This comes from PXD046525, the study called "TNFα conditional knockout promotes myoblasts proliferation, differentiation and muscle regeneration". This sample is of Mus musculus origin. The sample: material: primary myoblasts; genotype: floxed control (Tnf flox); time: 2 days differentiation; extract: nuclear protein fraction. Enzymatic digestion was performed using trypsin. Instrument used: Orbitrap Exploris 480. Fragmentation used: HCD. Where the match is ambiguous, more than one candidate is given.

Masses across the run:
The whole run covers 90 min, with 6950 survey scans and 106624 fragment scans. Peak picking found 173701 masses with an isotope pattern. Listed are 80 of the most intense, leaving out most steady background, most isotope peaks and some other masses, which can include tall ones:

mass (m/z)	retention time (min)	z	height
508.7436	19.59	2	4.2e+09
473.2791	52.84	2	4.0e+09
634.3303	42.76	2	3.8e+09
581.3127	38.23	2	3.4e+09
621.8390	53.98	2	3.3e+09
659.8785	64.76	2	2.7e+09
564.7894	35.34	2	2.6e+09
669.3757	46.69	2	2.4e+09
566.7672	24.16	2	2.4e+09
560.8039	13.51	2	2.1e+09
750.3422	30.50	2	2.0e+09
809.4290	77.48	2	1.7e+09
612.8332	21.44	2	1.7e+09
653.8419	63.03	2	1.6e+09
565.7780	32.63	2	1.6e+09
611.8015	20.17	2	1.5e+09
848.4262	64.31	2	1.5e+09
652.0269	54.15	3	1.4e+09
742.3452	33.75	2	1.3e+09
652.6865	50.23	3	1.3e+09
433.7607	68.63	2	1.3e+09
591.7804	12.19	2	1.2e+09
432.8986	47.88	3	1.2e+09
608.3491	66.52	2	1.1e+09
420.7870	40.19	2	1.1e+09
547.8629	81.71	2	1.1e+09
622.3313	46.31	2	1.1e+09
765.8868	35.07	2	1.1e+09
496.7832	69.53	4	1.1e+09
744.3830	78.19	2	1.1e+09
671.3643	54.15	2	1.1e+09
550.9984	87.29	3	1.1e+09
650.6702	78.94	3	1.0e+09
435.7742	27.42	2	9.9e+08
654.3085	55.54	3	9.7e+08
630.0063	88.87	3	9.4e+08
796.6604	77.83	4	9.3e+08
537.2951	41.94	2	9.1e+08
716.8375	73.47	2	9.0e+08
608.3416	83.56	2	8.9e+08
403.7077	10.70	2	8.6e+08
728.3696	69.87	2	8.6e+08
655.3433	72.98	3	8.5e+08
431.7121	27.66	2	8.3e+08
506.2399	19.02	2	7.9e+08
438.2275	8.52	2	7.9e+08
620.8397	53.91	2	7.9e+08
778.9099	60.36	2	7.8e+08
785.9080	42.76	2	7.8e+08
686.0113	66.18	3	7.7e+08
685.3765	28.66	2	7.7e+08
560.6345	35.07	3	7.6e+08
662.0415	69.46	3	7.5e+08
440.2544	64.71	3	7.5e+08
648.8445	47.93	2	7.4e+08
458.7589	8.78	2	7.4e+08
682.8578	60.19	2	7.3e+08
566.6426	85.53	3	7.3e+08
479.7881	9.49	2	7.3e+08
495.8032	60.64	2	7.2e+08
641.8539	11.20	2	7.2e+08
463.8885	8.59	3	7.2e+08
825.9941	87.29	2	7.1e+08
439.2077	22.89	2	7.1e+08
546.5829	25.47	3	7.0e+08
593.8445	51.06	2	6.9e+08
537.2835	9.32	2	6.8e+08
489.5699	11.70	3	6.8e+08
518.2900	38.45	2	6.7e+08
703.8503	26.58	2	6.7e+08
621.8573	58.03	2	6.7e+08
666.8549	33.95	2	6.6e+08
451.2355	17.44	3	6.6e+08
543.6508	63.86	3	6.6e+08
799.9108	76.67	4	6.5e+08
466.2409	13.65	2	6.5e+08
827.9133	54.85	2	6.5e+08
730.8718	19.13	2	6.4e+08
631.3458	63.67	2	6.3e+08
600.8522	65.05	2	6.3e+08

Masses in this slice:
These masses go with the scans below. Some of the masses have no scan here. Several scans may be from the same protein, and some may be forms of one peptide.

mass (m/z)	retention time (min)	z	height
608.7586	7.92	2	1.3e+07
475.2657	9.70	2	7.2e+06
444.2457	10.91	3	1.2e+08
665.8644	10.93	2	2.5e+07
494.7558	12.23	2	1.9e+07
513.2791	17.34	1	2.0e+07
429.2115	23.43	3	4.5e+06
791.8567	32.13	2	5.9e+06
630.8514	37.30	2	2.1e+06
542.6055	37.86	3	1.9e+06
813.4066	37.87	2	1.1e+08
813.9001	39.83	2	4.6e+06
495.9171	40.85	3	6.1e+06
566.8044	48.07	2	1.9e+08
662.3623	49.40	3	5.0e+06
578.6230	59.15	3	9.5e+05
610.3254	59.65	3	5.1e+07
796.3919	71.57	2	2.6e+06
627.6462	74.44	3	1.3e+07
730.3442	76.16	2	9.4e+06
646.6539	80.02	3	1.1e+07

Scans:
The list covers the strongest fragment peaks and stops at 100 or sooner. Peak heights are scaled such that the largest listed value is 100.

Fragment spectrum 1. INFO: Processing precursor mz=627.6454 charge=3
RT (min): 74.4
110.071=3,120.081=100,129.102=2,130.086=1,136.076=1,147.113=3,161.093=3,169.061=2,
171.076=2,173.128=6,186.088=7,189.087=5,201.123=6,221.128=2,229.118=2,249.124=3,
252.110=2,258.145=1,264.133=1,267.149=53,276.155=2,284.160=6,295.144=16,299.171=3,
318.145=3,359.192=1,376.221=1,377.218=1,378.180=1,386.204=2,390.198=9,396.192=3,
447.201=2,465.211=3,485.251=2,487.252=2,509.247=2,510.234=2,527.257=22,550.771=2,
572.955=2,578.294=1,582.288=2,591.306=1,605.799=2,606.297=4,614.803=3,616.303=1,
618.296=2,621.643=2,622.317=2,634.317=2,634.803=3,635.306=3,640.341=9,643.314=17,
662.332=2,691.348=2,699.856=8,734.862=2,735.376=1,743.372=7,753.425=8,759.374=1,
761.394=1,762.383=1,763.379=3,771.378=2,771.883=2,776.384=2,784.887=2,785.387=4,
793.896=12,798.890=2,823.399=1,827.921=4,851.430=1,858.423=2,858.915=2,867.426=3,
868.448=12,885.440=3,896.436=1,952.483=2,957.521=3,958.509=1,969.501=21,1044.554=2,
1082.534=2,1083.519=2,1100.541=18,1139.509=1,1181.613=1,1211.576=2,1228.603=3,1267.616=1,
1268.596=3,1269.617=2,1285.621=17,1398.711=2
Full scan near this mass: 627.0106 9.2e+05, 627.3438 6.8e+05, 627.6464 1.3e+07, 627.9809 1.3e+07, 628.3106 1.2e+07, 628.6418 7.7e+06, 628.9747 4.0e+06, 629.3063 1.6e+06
Peptide call: FFTSIGQMTDLIHNEK
Confidence in the match: confident, 99%
Labelled peaks: y1 = 147.113 | y2 = 276.155 | y3 = 390.198 | y4 = 527.257 | y4^2 = 264.133 | y5 = 640.341 | y6 = 753.425 | y6^2 = 377.218 | y7 = 868.448 | y8 = 969.501 | y8^2 = 485.251 | y9 = 1100.541 | y9^2 = 550.771 | y10 = 1228.603 | y10^2 = 614.803 | y11 = 1285.621 | y11^2 = 643.314 | y12 = 1398.711 | y12^2 = 699.856 | y13^2 = 743.372 | y14^2 = 793.896 | y15^2 = 867.426 | b2 = 295.144 | b3 = 396.192 | y1-H2O = 129.102 | y1-NH3 = 130.086 | y2-H2O = 258.145 | y4-H2O = 509.247 | y4-NH3 = 510.234 | y7-NH3 = 851.430 | y9-H2O = 1082.534 | y9-NH3 = 1083.519 | y10-NH3 = 1211.576 | y10-H2O^2 = 605.799 | y11-H2O = 1267.616 | y11-NH3 = 1268.596 | y11-NH3^2 = 634.803 | y12-NH3^2 = 691.348 | y13-NH3^2 = 734.862 | y14-H2O^2 = 784.887 | y14-NH3^2 = 785.387 | y15-H2O^2 = 858.423 | b3-H2O = 378.180 | b4-H2O = 465.211 | b5-H2O = 578.294 | b7-H2O = 763.379 | a2 = 267.149 | prec-H2O^3 = 621.643 | int. TS-CO = 161.093 | int. TS-H2O = 171.076 | int. SI-CO = 173.128 | int. GQ = 186.088 | int. TS = 189.087 | int. SI = 201.123 | int. FT-CO = 221.128 | int. DL = 229.118 | int. FT = 249.124 | int. HN = 252.110 | int. IGQ = 299.171 | int. TSIG = 359.192 | int. SIGQ = 386.204 | imm(H) = 110.071 | imm(F) = 120.081 | y11-NH3^2 isotope = 635.306

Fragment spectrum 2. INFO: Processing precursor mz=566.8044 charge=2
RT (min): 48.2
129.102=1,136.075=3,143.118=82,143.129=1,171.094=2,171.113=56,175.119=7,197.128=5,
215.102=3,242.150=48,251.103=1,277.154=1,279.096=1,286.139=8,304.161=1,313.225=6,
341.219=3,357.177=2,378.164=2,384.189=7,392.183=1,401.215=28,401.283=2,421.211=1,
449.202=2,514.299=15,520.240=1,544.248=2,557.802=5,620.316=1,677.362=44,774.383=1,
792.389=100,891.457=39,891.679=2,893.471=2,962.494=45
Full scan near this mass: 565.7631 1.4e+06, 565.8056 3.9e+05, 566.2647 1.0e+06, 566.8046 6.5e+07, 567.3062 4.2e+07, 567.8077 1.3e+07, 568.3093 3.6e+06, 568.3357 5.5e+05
Peptide call: GIAVDYLPER
Confidence in the match: confident, 99%
Labelled peaks: y1 = 175.119 | y2 = 304.161 | y3 = 401.215 | y4 = 514.299 | y5 = 677.362 | y6 = 792.389 | y7 = 891.457 | y8 = 962.494 | b2 = 171.113 | b3 = 242.150 | b4 = 341.219 | y3-NH3 = 384.189 | y6-H2O = 774.383 | a2 = 143.118 | a4 = 313.225 | prec-H2O^2 = 557.802 | int. VD = 215.102 | int. DY-CO = 251.103 | int. YL = 277.154 | int. DY = 279.096 | int. AVD = 286.139 | int. VDY = 378.164 | int. DYL = 392.183 | int. AVDY = 449.202 | imm(Y) = 136.075

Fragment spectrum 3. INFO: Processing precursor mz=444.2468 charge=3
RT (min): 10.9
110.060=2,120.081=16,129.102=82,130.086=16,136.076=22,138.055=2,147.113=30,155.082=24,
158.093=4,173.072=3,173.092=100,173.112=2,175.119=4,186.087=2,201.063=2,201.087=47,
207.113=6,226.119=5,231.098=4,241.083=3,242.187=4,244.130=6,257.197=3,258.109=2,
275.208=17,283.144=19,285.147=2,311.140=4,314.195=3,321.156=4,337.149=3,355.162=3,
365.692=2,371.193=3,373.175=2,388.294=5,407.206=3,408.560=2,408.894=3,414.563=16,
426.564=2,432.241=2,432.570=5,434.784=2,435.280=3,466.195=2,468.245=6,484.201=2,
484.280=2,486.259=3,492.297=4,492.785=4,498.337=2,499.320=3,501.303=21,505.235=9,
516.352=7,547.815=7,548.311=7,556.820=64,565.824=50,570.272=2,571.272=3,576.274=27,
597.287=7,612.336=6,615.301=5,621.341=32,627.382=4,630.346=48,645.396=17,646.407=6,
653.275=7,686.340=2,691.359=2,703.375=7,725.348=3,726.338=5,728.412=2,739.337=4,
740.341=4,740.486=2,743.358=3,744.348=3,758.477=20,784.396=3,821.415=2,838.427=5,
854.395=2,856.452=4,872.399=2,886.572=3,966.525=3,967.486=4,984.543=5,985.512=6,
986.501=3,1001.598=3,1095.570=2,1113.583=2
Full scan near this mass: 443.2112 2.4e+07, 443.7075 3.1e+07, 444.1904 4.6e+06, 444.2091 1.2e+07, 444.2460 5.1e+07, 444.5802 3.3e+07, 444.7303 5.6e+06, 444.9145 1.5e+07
Peptide call: AEEDKLEQIKK
Confidence in the match: confident, 99%
Labelled peaks: y1 = 147.113 | y2 = 275.208 | y3 = 388.294 | y4 = 516.352 | y5 = 645.396 | y6 = 758.477 | y7 = 886.572 | y8 = 1001.598 | y8^2 = 501.303 | y9^2 = 565.824 | y10^2 = 630.346 | b2 = 201.087 | b6 = 686.340 | y1-H2O = 129.102 | y1-NH3 = 130.086 | y2-H2O = 257.197 | y4-H2O = 498.337 | y4-NH3 = 499.320 | y5-H2O = 627.382 | y5-H2O^2 = 314.195 | y7-H2O^2 = 434.784 | y7-NH3^2 = 435.280 | y8-H2O^2 = 492.297 | y8-NH3^2 = 492.785 | y9-H2O^2 = 556.820 | y10-H2O^2 = 621.341 | a2 = 173.092 | int. KL = 242.187 | int. DK = 244.130 | int. EQ = 258.109 | int. EDK-H2O = 355.162 | int. LEQ = 371.193 | int. EDK = 373.175 | int. LEQI = 484.280 | int. EDKL = 486.259

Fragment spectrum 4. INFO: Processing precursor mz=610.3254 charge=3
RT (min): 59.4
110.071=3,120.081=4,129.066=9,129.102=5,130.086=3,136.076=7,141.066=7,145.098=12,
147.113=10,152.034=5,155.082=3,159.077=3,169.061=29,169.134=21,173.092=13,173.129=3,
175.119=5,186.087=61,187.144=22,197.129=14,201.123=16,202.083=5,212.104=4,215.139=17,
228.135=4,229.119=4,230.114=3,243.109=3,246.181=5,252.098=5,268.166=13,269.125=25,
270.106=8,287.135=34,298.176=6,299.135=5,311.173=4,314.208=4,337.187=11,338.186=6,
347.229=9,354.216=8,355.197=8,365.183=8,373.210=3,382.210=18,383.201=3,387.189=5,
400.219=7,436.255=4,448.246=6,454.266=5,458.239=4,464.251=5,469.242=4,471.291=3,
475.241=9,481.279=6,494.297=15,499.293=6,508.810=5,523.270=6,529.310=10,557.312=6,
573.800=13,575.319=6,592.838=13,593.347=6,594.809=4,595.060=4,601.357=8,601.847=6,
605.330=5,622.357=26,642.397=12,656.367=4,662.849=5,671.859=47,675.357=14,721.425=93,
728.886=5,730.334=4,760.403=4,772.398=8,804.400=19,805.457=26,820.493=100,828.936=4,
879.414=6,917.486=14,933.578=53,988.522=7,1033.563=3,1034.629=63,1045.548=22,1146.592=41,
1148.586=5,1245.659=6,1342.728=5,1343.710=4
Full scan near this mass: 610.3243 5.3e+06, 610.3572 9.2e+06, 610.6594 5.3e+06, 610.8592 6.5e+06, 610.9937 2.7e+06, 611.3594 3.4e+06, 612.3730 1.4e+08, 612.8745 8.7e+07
Peptide call: ATISNPVTGALETVHYR
Confidence in the match: confident, 99%
Labelled peaks: y1 = 175.119 | y2 = 338.186 | y3 = 475.241 | y5 = 675.357 | y6 = 804.400 | y7 = 917.486 | y8 = 988.522 | y9 = 1045.548 | y9^2 = 523.270 | y10 = 1146.592 | y10^2 = 573.800 | y11 = 1245.659 | y12^2 = 671.859 | y13^2 = 728.886 | y14^2 = 772.398 | y15^2 = 828.936 | b2 = 173.092 | b4 = 373.210 | y12-H2O^2 = 662.849 | b2-H2O = 155.082 | b3-H2O = 268.166 | b4-H2O = 355.197 | b5-H2O = 469.242 | a2 = 145.098 | int. TGA-H2O = 212.104 | int. TGA = 230.114 | int. PVT = 298.176 | int. SNP = 299.135 | int. NPV = 311.173 | imm(H) = 110.071 | imm(Y) = 136.076
Likely co-fragmented peptide: GQTLVVQFTVK, charge 2, m/z 610.36; its peaks: y1 = 147.113 | b2 = 186.087 | y2 = 246.181 | b3 = 287.135 | y3 = 347.229 | b4 = 400.219 | y4 = 494.297 | y5 = 622.357 | y6 = 721.425 | y7 = 820.493 | y8 = 933.578 | y9 = 1034.629

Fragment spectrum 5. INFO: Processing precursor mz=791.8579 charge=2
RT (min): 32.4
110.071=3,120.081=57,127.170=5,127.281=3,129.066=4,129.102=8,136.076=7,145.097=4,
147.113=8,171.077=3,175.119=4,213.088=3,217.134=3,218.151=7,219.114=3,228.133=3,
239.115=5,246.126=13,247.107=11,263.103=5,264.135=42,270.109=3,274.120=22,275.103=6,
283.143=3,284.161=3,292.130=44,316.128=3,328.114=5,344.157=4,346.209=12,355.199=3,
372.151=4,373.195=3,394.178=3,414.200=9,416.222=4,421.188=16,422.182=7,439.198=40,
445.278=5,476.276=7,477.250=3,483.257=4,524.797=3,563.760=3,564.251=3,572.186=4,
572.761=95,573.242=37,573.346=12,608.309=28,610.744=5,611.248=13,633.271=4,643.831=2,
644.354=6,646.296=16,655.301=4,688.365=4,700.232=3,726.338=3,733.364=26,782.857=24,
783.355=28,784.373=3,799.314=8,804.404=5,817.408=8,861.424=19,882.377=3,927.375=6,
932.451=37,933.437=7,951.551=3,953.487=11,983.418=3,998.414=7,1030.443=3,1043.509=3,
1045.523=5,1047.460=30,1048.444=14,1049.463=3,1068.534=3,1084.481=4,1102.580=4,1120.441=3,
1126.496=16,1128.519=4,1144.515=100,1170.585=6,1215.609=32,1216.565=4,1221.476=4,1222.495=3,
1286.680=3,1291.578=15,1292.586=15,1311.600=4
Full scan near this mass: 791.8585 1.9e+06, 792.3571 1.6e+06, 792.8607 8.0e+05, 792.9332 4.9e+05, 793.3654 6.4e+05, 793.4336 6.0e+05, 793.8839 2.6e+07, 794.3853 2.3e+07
Peptide call: QYFPN(+0.98)DEDQVGAAK
Confidence in the match: fairly confident, 95%
Labelled peaks: y1 = 147.113 | y2 = 218.151 | y4 = 346.209 | y5 = 445.278 | y7 = 688.365 | y8 = 817.408 | y10 = 1047.460 | y11 = 1144.515 | y11^2 = 572.761 | y12 = 1291.578 | y12^2 = 646.296 | b2 = 292.130 | b3 = 439.198 | y1-H2O = 129.102 | y10-NH3 = 1030.443 | y11-H2O = 1126.496 | y11-H2O^2 = 563.760 | y11-NH3^2 = 564.251 | b2-H2O = 274.120 | b2-NH3 = 275.103 | b3-H2O = 421.188 | b5-H2O = 633.271 | a2 = 264.135 | prec-H2O^2 = 782.857 | int. GA = 129.066 | int. PN(+0.98) = 213.088 | int. QV = 228.133 | int. PN(+0.98)D = 328.114 | int. PN(+0.98)DED = 572.186 | imm(F) = 120.081 | imm(Y) = 136.076 | prec-H2O^2 isotope = 783.355 | y12 isotope = 1292.586

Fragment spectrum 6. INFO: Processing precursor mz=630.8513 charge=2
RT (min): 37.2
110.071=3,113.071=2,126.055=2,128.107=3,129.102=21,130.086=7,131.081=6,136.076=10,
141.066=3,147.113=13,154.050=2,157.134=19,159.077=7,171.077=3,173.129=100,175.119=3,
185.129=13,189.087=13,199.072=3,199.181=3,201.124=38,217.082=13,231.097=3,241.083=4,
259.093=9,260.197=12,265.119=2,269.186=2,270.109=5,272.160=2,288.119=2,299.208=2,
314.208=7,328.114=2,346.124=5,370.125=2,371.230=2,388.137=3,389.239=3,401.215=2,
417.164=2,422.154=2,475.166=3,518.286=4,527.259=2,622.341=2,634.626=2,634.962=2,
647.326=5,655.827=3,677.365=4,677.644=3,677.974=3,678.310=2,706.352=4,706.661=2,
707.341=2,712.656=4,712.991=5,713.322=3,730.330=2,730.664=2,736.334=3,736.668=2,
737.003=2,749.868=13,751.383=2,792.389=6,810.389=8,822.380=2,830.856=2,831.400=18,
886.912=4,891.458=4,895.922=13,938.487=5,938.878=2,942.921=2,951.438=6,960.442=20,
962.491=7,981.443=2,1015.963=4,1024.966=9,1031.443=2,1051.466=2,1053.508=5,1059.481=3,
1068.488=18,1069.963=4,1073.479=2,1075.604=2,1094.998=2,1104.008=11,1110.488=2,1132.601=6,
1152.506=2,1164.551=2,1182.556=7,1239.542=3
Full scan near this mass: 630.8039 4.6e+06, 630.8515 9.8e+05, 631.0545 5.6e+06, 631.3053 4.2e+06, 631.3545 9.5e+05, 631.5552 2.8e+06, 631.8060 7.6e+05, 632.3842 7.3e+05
Compared with scan 2, this peptide measures about 128.09 Da heavier. The peaks in common include scan 2's y1, y3, y5, y6, y7 and y8. Moved by the same mass: that scan's b2 to 299.208 (b3 here).
Peptide call: KGIAVDYLPER
Confidence in the match: fairly confident, 90%
Labelled peaks: y1 = 175.119 | y3 = 401.215 | y5 = 677.365 | y6 = 792.389 | y7 = 891.458 | y8 = 962.491 | y10 = 1132.601 | b3 = 299.208 | prec-NH3^2 = 622.341 | imm(Y) = 136.076
Likely co-fragmented peptide: SLIASEEEYSTKEDKYEEEIK, charge 4, m/z 630.80; its peaks: y1 = 147.113 | b2 = 201.124 | y2 = 260.197 | b3 = 314.208 | y3 = 389.239 | y4 = 518.286 | y5 = 647.326 | y6 = 810.389 | y7 = 938.487 | y8 = 1053.508 | y9 = 1182.556

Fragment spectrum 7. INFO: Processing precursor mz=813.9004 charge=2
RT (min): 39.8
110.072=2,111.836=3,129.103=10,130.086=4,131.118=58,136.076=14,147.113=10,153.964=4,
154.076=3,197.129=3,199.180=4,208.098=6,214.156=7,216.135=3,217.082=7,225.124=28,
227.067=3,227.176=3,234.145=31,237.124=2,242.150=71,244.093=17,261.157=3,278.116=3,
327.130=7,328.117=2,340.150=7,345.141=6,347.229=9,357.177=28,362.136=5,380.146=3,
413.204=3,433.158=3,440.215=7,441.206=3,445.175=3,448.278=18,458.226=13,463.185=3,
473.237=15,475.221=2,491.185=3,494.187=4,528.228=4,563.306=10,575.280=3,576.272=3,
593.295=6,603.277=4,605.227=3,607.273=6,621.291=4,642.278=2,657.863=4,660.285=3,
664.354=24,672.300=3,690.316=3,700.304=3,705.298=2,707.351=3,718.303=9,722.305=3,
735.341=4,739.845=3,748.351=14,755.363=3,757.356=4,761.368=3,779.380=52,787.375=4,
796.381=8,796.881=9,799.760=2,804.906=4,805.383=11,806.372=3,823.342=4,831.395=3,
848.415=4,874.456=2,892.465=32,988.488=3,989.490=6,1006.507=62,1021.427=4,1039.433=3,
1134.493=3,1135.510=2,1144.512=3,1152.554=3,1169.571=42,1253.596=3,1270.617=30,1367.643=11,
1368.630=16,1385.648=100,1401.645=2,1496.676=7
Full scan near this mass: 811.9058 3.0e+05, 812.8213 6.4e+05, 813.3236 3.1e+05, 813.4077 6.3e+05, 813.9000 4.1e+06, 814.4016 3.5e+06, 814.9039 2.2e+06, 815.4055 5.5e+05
Peptide call: LQDTYNLDTN(+0.98)TISK
Confidence in the match: confident, 99%
Labelled peaks: y1 = 147.113 | y2 = 234.145 | y3 = 347.229 | y4 = 448.278 | y5 = 563.306 | y6 = 664.354 | y7 = 779.380 | y8 = 892.465 | y9 = 1006.507 | y10 = 1169.571 | y11 = 1270.617 | y12 = 1385.648 | y13^2 = 757.356 | b2 = 242.150 | b3 = 357.177 | b4 = 458.226 | b5 = 621.291 | b7 = 848.415 | y1-H2O = 129.103 | y1-NH3 = 130.086 | y2-H2O = 216.135 | y7-H2O = 761.368 | y8-H2O = 874.456 | y9-H2O = 988.488 | y9-NH3 = 989.490 | y10-NH3 = 1152.554 | y11-NH3 = 1253.596 | y12-H2O = 1367.643 | y12-NH3 = 1368.630 | y13-NH3 = 1496.676 | y13-H2O^2 = 748.351 | b2-NH3 = 225.124 | b3-NH3 = 340.150 | b4-H2O = 440.215 | b5-H2O = 603.277 | b6-NH3 = 718.303 | b7-NH3 = 831.395 | a2 = 214.156 | a5 = 593.295 | prec-NH3^2 = 805.383 | int. DT = 217.082 | int. QD = 244.093 | int. YN = 278.116 | int. QDT-H2O = 327.130 | int. QDT = 345.141 | int. DTY-H2O = 362.136 | int. DTY = 380.146 | int. DTN(+0.98)T = 433.158 | int. DTYN = 494.187 | imm(Y) = 136.076

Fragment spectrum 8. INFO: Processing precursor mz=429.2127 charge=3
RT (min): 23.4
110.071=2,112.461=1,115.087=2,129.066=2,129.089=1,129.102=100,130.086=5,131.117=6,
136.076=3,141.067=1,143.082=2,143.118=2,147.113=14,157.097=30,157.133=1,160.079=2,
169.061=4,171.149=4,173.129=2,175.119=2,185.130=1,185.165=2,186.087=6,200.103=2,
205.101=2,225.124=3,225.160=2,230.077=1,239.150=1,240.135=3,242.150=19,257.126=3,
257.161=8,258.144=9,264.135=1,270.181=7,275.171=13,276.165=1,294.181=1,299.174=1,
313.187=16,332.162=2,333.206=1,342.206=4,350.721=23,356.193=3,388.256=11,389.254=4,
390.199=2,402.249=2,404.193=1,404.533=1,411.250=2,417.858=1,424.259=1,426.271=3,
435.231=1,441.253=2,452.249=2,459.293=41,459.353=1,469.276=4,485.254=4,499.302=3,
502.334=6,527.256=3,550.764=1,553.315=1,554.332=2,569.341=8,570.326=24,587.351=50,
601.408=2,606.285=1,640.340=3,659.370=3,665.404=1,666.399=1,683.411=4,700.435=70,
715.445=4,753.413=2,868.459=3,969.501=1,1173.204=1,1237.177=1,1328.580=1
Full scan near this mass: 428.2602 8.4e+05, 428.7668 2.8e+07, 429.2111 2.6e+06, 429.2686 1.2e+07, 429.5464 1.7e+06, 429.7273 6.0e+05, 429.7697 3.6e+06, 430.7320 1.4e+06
Relative to scan 1, this peptide measures about 595.30 Da lighter. The peaks in common include scan 1's y1, y3, y4, y4^2, y5, y7, y8 and y8^2.
Peptide call: GQMTDLIHNEK
Confidence in the match: fairly confident, 90%
Labelled peaks: y1 = 147.113 | y3 = 390.199 | y4 = 527.256 | y4^2 = 264.135 | y5 = 640.340 | y7 = 868.459 | y8 = 969.501 | y8^2 = 485.254 | b2 = 186.087 | y1-H2O = 129.102 | y1-NH3 = 130.086 | y2-H2O = 258.144 | y10-NH3^2 = 606.285 | b2-NH3 = 169.061 | imm(H) = 110.071

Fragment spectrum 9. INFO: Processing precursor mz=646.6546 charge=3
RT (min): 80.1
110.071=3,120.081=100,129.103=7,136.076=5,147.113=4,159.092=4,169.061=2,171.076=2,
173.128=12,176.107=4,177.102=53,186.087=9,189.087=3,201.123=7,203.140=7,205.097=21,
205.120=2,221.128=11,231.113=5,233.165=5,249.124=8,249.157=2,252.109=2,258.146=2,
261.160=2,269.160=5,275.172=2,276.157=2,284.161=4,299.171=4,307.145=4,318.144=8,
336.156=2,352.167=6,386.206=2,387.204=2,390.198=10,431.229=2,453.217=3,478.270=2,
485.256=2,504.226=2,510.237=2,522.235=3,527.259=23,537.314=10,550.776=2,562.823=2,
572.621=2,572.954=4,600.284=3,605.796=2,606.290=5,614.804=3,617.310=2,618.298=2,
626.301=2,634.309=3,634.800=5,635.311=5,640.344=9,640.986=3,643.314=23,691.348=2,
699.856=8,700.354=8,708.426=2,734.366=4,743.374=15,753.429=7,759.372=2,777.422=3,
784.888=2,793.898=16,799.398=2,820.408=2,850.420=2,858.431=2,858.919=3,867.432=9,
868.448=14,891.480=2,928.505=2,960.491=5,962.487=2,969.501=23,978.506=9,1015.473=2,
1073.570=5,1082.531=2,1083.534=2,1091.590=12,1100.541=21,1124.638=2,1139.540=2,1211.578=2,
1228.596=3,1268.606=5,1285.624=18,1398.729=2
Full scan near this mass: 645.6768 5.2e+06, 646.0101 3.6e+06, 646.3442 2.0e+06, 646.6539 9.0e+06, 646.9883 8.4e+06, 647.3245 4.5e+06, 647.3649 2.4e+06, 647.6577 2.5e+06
Relative to scan 1, this peptide measures about 57.03 Da heavier. The peaks in common include that scan's y10, y10^2, y11, y11^2, y12^2, y13^2, y14^2 and y15^2. Moved by the same mass: scan 1's b2 to 352.167 (b3 here), b3 to 453.217 (b4 here).
Peptide call: GFFTSIGQMTDLIHNEK
Confidence in the match: confident, 99%
Labelled peaks: y1 = 147.113 | y2 = 276.157 | y3 = 390.198 | y4 = 527.259 | y5 = 640.344 | y6 = 753.429 | y7 = 868.448 | y8 = 969.501 | y8^2 = 485.256 | y9 = 1100.541 | y9^2 = 550.776 | y10 = 1228.596 | y10^2 = 614.804 | y11 = 1285.624 | y11^2 = 643.314 | y12^2 = 699.856 | y13^2 = 743.374 | y14^2 = 793.898 | y15^2 = 867.432 | b2 = 205.097 | b3 = 352.167 | b4 = 453.217 | y1-H2O = 129.103 | y2-H2O = 258.146 | y4-NH3 = 510.237 | y9-H2O = 1082.531 | y10-NH3 = 1211.578 | y10-H2O^2 = 605.796 | y10-NH3^2 = 606.290 | y11-NH3 = 1268.606 | y11-H2O^2 = 634.309 | y11-NH3^2 = 634.800 | y12-NH3^2 = 691.348 | y13-H2O^2 = 734.366 | y14-H2O^2 = 784.888 | y15-H2O^2 = 858.431 | y15-NH3^2 = 858.919 | b5-H2O = 522.235 | b8-H2O = 820.408 | a2 = 177.102 | prec-NH3^3 = 640.986 | int. TS-H2O = 171.076 | int. SI-CO = 173.128 | int. GQ = 186.087 | int. TS = 189.087 | int. SI = 201.123 | int. FT-CO = 221.128 | int. FT-H2O = 231.113 | int. FT = 249.124 | int. HN = 252.109 | int. IGQ = 299.171 | int. FTS-H2O = 318.144 | int. FTS = 336.156 | int. SIGQ = 386.206 | imm(H) = 110.071 | imm(F) = 120.081 | y12^2 isotope = 700.354 | y9-H2O isotope = 1083.534

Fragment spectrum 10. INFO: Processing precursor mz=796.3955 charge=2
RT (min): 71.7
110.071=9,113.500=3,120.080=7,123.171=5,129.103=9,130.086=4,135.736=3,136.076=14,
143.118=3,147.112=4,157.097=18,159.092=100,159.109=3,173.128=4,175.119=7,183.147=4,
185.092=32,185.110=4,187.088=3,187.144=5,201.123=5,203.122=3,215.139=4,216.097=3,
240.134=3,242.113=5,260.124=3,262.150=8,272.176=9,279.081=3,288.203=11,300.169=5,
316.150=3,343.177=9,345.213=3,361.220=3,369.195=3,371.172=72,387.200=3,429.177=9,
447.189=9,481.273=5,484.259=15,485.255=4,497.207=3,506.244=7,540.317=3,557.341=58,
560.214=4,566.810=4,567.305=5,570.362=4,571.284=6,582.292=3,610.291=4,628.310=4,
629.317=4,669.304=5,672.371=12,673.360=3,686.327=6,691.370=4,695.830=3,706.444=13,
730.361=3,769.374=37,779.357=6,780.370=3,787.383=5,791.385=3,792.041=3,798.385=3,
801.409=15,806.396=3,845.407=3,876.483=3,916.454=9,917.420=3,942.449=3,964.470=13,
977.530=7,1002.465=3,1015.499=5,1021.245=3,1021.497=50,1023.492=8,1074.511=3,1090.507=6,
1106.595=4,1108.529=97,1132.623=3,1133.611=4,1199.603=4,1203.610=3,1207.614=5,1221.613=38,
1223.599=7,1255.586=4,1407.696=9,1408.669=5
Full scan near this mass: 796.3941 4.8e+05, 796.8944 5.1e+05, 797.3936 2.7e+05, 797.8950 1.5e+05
Peptide call: (+26.02)-SAWLSGYEDPVVSR
Confidence in the match: fairly confident, 90%
Labelled peaks: y1 = 175.119 | y2 = 262.150 | y3 = 361.220 | y5 = 557.341 | y6 = 672.371 | y7 = 801.409 | y8 = 964.470 | y9 = 1021.497 | y10 = 1108.529 | y11 = 1221.613 | y12 = 1407.696 | b2 = 185.092 | b3 = 371.172 | b4 = 484.259 | b5 = 571.284 | b6 = 628.310 | b7 = 791.385 | y5-NH3 = 540.317 | y10-H2O = 1090.507 | y11-H2O = 1203.610 | y12-NH3^2 = 695.830 | b6-H2O = 610.291 | a2 = 157.097 | a3 = 343.177 | prec-H2O^2 = 787.383 | int. LS-CO = 173.128 | int. LS = 201.123 | int. WL-CO = 272.176 | int. WL = 300.169 | int. WLS-H2O = 369.195 | int. WLS = 387.200 | imm(Y) = 136.076 | imm(W) = 159.092

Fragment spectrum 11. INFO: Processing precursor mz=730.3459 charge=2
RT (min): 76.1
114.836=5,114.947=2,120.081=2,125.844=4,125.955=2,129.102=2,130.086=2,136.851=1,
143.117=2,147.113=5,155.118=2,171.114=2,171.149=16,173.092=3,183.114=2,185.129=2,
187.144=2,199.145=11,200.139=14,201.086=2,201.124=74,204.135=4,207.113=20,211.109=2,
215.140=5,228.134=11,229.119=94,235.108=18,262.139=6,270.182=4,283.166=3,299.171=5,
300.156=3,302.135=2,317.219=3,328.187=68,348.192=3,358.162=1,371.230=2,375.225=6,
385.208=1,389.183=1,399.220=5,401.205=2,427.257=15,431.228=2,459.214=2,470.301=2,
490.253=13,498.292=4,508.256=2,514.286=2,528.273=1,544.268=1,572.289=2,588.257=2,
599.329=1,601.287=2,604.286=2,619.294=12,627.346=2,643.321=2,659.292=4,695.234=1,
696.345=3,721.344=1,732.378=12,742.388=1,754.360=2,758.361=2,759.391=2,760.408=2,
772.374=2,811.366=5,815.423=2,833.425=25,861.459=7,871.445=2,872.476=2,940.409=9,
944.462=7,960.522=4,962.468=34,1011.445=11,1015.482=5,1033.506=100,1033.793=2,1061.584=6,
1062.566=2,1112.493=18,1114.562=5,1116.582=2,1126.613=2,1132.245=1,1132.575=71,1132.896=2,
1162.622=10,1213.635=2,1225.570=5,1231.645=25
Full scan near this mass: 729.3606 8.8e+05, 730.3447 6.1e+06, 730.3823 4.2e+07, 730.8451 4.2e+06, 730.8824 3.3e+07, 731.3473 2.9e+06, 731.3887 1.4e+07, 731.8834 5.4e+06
Peptide call: SFLTAEDCFELGK
Confidence in the match: fairly confident, 90%
Labelled peaks: y1 = 147.113 | y2 = 204.135 | y3 = 317.219 | y6 = 696.345 | y7 = 811.366 | y8 = 940.409 | y9 = 1011.445 | y10 = 1112.493 | y11 = 1225.570 | b2 = 235.108 | b3 = 348.192 | y1-H2O = 129.102 | y1-NH3 = 130.086 | y11-H2O^2 = 604.286 | b4-H2O = 431.228 | a2 = 207.113 | prec-H2O^2 = 721.344 | imm(F) = 120.081

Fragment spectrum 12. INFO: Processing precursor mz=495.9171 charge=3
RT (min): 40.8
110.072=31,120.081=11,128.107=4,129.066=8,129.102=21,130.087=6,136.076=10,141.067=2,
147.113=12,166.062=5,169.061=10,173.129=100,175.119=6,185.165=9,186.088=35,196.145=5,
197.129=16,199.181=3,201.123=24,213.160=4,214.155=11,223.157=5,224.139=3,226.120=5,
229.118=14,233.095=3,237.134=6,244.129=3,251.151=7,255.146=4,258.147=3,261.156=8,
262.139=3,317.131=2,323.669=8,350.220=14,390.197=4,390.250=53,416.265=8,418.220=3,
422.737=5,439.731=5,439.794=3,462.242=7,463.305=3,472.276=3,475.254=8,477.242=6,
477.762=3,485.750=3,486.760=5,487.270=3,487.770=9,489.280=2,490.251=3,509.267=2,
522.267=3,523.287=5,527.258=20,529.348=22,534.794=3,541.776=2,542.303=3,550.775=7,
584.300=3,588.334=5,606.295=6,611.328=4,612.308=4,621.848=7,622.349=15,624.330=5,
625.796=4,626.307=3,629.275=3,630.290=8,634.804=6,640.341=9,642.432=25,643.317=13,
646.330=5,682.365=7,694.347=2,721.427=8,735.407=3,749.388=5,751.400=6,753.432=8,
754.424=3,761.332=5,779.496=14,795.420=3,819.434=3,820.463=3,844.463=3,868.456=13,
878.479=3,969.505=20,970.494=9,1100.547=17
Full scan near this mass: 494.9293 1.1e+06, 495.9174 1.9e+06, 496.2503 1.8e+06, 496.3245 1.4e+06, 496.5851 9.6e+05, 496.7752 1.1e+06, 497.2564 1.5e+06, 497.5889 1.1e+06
Compared with scan 8, this peptide measures about 200.11 Da heavier. Recurring here: that scan's y1, y3, y4, y5, y7 and y8.
Peptide call: SIGQMTDLIHNEK
Confidence in the match: fairly confident, 95%
Labelled peaks: y1 = 147.113 | y3 = 390.197 | y4 = 527.258 | y5 = 640.341 | y6 = 753.432 | y7 = 868.456 | y8 = 969.505 | y9 = 1100.547 | y9^2 = 550.775 | y11^2 = 643.317 | b2 = 201.123 | b3 = 258.147 | y1-H2O = 129.102 | y1-NH3 = 130.087 | y9-H2O^2 = 541.776 | y10-NH3^2 = 606.295 | y11-NH3^2 = 634.804 | a2 = 173.129 | int. GQM = 317.131 | imm(H) = 110.072

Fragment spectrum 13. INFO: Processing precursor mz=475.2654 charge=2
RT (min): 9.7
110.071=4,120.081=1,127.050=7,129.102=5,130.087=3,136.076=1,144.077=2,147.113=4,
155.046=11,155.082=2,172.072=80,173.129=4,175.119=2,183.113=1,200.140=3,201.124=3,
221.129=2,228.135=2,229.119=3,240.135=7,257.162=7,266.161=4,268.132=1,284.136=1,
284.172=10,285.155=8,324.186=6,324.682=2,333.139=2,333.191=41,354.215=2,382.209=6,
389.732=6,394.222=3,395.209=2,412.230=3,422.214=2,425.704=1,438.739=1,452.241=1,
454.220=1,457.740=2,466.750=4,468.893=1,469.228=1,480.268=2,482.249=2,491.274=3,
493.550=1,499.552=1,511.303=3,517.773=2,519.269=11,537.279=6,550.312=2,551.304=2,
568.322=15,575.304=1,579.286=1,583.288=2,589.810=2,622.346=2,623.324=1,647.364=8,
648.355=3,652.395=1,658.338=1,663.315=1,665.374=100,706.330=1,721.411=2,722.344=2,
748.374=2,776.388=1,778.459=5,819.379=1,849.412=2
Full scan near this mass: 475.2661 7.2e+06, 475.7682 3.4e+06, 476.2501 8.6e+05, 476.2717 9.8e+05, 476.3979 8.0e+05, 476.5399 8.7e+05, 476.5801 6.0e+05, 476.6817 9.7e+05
Peptide call: GNLPGVQHK
Confidence in the match: confident, 99%
Labelled peaks: y1 = 147.113 | y2 = 284.172 | y3 = 412.230 | y4 = 511.303 | y5 = 568.322 | y6 = 665.374 | y6^2 = 333.191 | y7 = 778.459 | y7^2 = 389.732 | b2 = 172.072 | b3 = 285.155 | b4 = 382.209 | y1-H2O = 129.102 | y1-NH3 = 130.087 | y2-H2O = 266.161 | y3-H2O = 394.222 | y6-NH3^2 = 324.682 | b2-NH3 = 155.046 | b3-NH3 = 268.132 | a2 = 144.077 | a3 = 257.162 | a4 = 354.215 | prec-NH3^2 = 466.750 | int. PG = 155.082 | int. NL-CO = 200.140 | int. NL = 228.135 | int. GVQH = 422.214 | int. PGVQH = 519.269 | imm(H) = 110.071

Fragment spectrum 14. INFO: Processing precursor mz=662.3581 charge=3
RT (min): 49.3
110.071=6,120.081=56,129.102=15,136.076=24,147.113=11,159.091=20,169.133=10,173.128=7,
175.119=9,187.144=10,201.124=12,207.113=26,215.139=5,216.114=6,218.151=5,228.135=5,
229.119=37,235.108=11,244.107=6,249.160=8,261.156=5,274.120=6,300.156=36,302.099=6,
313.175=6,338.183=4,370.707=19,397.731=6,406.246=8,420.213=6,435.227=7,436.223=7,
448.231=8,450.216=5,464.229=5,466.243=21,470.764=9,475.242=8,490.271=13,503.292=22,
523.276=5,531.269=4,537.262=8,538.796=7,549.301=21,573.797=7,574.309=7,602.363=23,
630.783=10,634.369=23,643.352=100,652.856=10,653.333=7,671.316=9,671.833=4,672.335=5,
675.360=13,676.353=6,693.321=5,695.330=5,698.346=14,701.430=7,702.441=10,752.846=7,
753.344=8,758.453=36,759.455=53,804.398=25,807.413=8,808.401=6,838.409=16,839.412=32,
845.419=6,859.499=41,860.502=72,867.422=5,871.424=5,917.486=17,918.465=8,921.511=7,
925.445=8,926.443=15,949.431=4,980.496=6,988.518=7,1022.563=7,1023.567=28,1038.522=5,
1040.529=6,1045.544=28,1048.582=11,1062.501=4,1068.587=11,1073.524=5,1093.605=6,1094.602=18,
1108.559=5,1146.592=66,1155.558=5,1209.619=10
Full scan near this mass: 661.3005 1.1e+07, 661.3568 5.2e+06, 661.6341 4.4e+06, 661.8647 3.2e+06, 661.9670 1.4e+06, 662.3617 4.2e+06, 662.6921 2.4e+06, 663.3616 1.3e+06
Relative to scan 4, this peptide measures about 156.10 Da heavier. Recurring here: that scan's y5, y6, y7, y8, y9, y9^2, y10 and y10^2.
Peptide call: RATISNPVTGALETVHYR
Confidence in the match: confident, 99%
Labelled peaks: y1 = 175.119 | y2 = 338.183 | y3 = 475.242 | y4 = 574.309 | y5 = 675.360 | y6 = 804.398 | y7 = 917.486 | y8 = 988.518 | y9 = 1045.544 | y9^2 = 523.276 | y10 = 1146.592 | y10^2 = 573.797 | b6 = 643.352 | b7^2 = 370.707 | b9^2 = 470.764 | b11 = 1068.587 | b6-H2O^2 = 313.175 | b10-H2O^2 = 490.271 | imm(H) = 110.071 | imm(Y) = 136.076

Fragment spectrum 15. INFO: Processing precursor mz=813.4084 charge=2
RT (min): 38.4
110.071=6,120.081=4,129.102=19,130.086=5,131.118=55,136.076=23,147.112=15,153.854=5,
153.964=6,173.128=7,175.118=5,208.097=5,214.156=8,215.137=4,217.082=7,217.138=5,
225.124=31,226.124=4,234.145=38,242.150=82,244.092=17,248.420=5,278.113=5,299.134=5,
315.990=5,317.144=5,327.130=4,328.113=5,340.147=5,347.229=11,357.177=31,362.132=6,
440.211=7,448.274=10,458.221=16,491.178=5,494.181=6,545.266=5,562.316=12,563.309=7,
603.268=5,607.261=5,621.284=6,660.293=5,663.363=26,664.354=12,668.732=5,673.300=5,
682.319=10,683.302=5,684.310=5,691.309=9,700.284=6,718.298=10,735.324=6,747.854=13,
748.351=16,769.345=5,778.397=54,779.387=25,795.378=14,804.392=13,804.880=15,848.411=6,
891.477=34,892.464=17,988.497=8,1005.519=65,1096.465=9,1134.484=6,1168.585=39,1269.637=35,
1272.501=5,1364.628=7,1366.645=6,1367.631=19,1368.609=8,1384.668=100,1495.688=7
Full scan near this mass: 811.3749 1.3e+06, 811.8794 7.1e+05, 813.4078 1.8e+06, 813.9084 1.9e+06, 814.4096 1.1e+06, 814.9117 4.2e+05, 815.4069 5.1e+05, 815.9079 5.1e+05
Relative to scan 7, the neutral mass is about 0.98 Da lighter. Shared peaks include that scan's b3, b4, b5, b7, y1, y2, y3 and y4. Moved by the same mass: scan 7's y5 to 562.316, y6 to 663.363, y7 to 778.397, y8 to 891.477, y9 to 1005.519.
Peptide call: LQDTYNLDTNTISK
Confidence in the match: confident, 99%
Labelled peaks: y1 = 147.112 | y2 = 234.145 | y3 = 347.229 | y4 = 448.274 | y5 = 562.316 | y6 = 663.363 | y7 = 778.397 | y8 = 891.477 | y9 = 1005.519 | y10 = 1168.585 | y11 = 1269.637 | y12 = 1384.668 | b2 = 242.150 | b3 = 357.177 | b4 = 458.221 | b5 = 621.284 | b6 = 735.324 | b7 = 848.411 | y1-H2O = 129.102 | y1-NH3 = 130.086 | y9-NH3 = 988.497 | y12-H2O = 1366.645 | y12-NH3 = 1367.631 | y12-NH3^2 = 684.310 | y13-NH3 = 1495.688 | y13-H2O^2 = 747.854 | y13-NH3^2 = 748.351 | b2-NH3 = 225.124 | b3-NH3 = 340.147 | b4-H2O = 440.211 | b5-H2O = 603.268 | b6-NH3 = 718.298 | a2 = 214.156 | prec-H2O^2 = 804.392 | prec-NH3^2 = 804.880 | int. TI = 215.137 | int. DT = 217.082 | int. QD = 244.092 | int. YN = 278.113 | int. TNT-H2O = 299.134 | int. TNT = 317.144 | imm(Y) = 136.076

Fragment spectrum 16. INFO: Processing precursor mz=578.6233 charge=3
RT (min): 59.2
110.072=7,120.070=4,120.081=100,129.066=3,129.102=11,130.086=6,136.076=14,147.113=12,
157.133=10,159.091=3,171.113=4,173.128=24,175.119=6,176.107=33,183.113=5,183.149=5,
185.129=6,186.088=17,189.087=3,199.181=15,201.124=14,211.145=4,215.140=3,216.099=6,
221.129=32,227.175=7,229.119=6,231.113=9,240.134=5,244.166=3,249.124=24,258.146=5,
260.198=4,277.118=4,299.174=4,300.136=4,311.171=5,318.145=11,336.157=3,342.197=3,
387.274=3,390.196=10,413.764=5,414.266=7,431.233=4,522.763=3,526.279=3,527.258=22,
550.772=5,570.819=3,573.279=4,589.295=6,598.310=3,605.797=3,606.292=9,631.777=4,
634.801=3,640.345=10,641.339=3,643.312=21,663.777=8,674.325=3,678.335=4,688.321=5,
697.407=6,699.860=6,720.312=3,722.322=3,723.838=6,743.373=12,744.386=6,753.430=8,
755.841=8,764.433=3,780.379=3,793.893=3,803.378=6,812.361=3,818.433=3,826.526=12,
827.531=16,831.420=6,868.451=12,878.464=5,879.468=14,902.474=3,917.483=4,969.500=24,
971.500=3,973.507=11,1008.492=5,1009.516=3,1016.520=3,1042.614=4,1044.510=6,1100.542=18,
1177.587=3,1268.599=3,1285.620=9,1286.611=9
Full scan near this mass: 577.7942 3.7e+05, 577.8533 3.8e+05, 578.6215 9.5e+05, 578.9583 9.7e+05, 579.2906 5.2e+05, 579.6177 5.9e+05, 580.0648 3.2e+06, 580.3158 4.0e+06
Against scan 1, the neutral mass is about 147.07 Da lighter. The peaks in common include that scan's y8, y9, y9^2, y11, y11^2, y12^2, y13^2 and y14^2. Shifted by that mass: that scan's b3 to 249.124 (b2 here).
Peptide call: FTSIGQMTDLIHNEK
Confidence in the match: confident, 99%
Labelled peaks: y1 = 147.113 | y3 = 390.196 | y4 = 527.258 | y5 = 640.345 | y6 = 753.430 | y7 = 868.451 | y8 = 969.500 | y9 = 1100.542 | y9^2 = 550.772 | y11 = 1285.620 | y11^2 = 643.312 | y12^2 = 699.860 | y13^2 = 743.373 | y14^2 = 793.893 | b2 = 249.124 | b3 = 336.157 | y1-H2O = 129.102 | y1-NH3 = 130.086 | y2-H2O = 258.146 | y10-H2O^2 = 605.797 | y10-NH3^2 = 606.292 | y11-NH3 = 1268.599 | y11-NH3^2 = 634.801 | b2-H2O = 231.113 | b3-H2O = 318.145 | b4-H2O = 431.233 | a2 = 221.129 | int. IG = 171.113 | int. SI-CO = 173.128 | int. SI-H2O = 183.113 | int. GQ = 186.088 | int. TS = 189.087 | int. LI-CO = 199.181 | int. SI = 201.124 | int. LI = 227.175 | int. DL = 229.119 | imm(H) = 110.072 | imm(F) = 120.081

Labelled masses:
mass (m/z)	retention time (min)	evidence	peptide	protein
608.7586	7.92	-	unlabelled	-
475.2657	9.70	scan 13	GNLPGVQHK	P4ha1
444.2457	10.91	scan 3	AEEDKLEQIKK	P4ha1
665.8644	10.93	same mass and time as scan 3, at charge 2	AEEDKLEQIKK	P4ha1
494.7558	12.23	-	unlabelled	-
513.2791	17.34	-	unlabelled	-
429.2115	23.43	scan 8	GQMTDLIHNEK	P4ha1
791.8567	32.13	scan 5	QYFPN(+0.98)DEDQVGAAK	P4ha1
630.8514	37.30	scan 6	KGIAVDYLPER	P4ha1
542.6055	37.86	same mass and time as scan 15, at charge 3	LQDTYNLDTNTISK	P4ha1
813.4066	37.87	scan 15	LQDTYNLDTNTISK	P4ha1
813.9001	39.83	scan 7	LQDTYNLDTN(+0.98)TISK	P4ha1
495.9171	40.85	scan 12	SIGQMTDLIHNEK	P4ha1
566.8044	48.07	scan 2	GIAVDYLPER	P4ha1
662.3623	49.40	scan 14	RATISNPVTGALETVHYR	P4ha1
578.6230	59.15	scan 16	FTSIGQMTDLIHNEK	P4ha1
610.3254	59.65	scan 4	ATISNPVTGALETVHYR	P4ha1
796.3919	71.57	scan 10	(+26.02)-SAWLSGYEDPVVSR	P4ha1
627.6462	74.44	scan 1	FFTSIGQMTDLIHNEK	P4ha1
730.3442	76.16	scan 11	SFLTAEDCFELGK	P4ha1
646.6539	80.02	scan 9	GFFTSIGQMTDLIHNEK	P4ha1

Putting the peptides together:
- Scans 1, 2, 3, 4, 5, 6, 7, 8, 9, 10, 11, 12, 13, 14, 15 and 16: 15 peptides of Prolyl 4-hydroxylase subunit alpha-1 (P4ha1, Q60715). These scans cover residues 20-36, 48-58, 119-132, 137-172, 276-286, 362-379 and 383-396 of its 534 residues.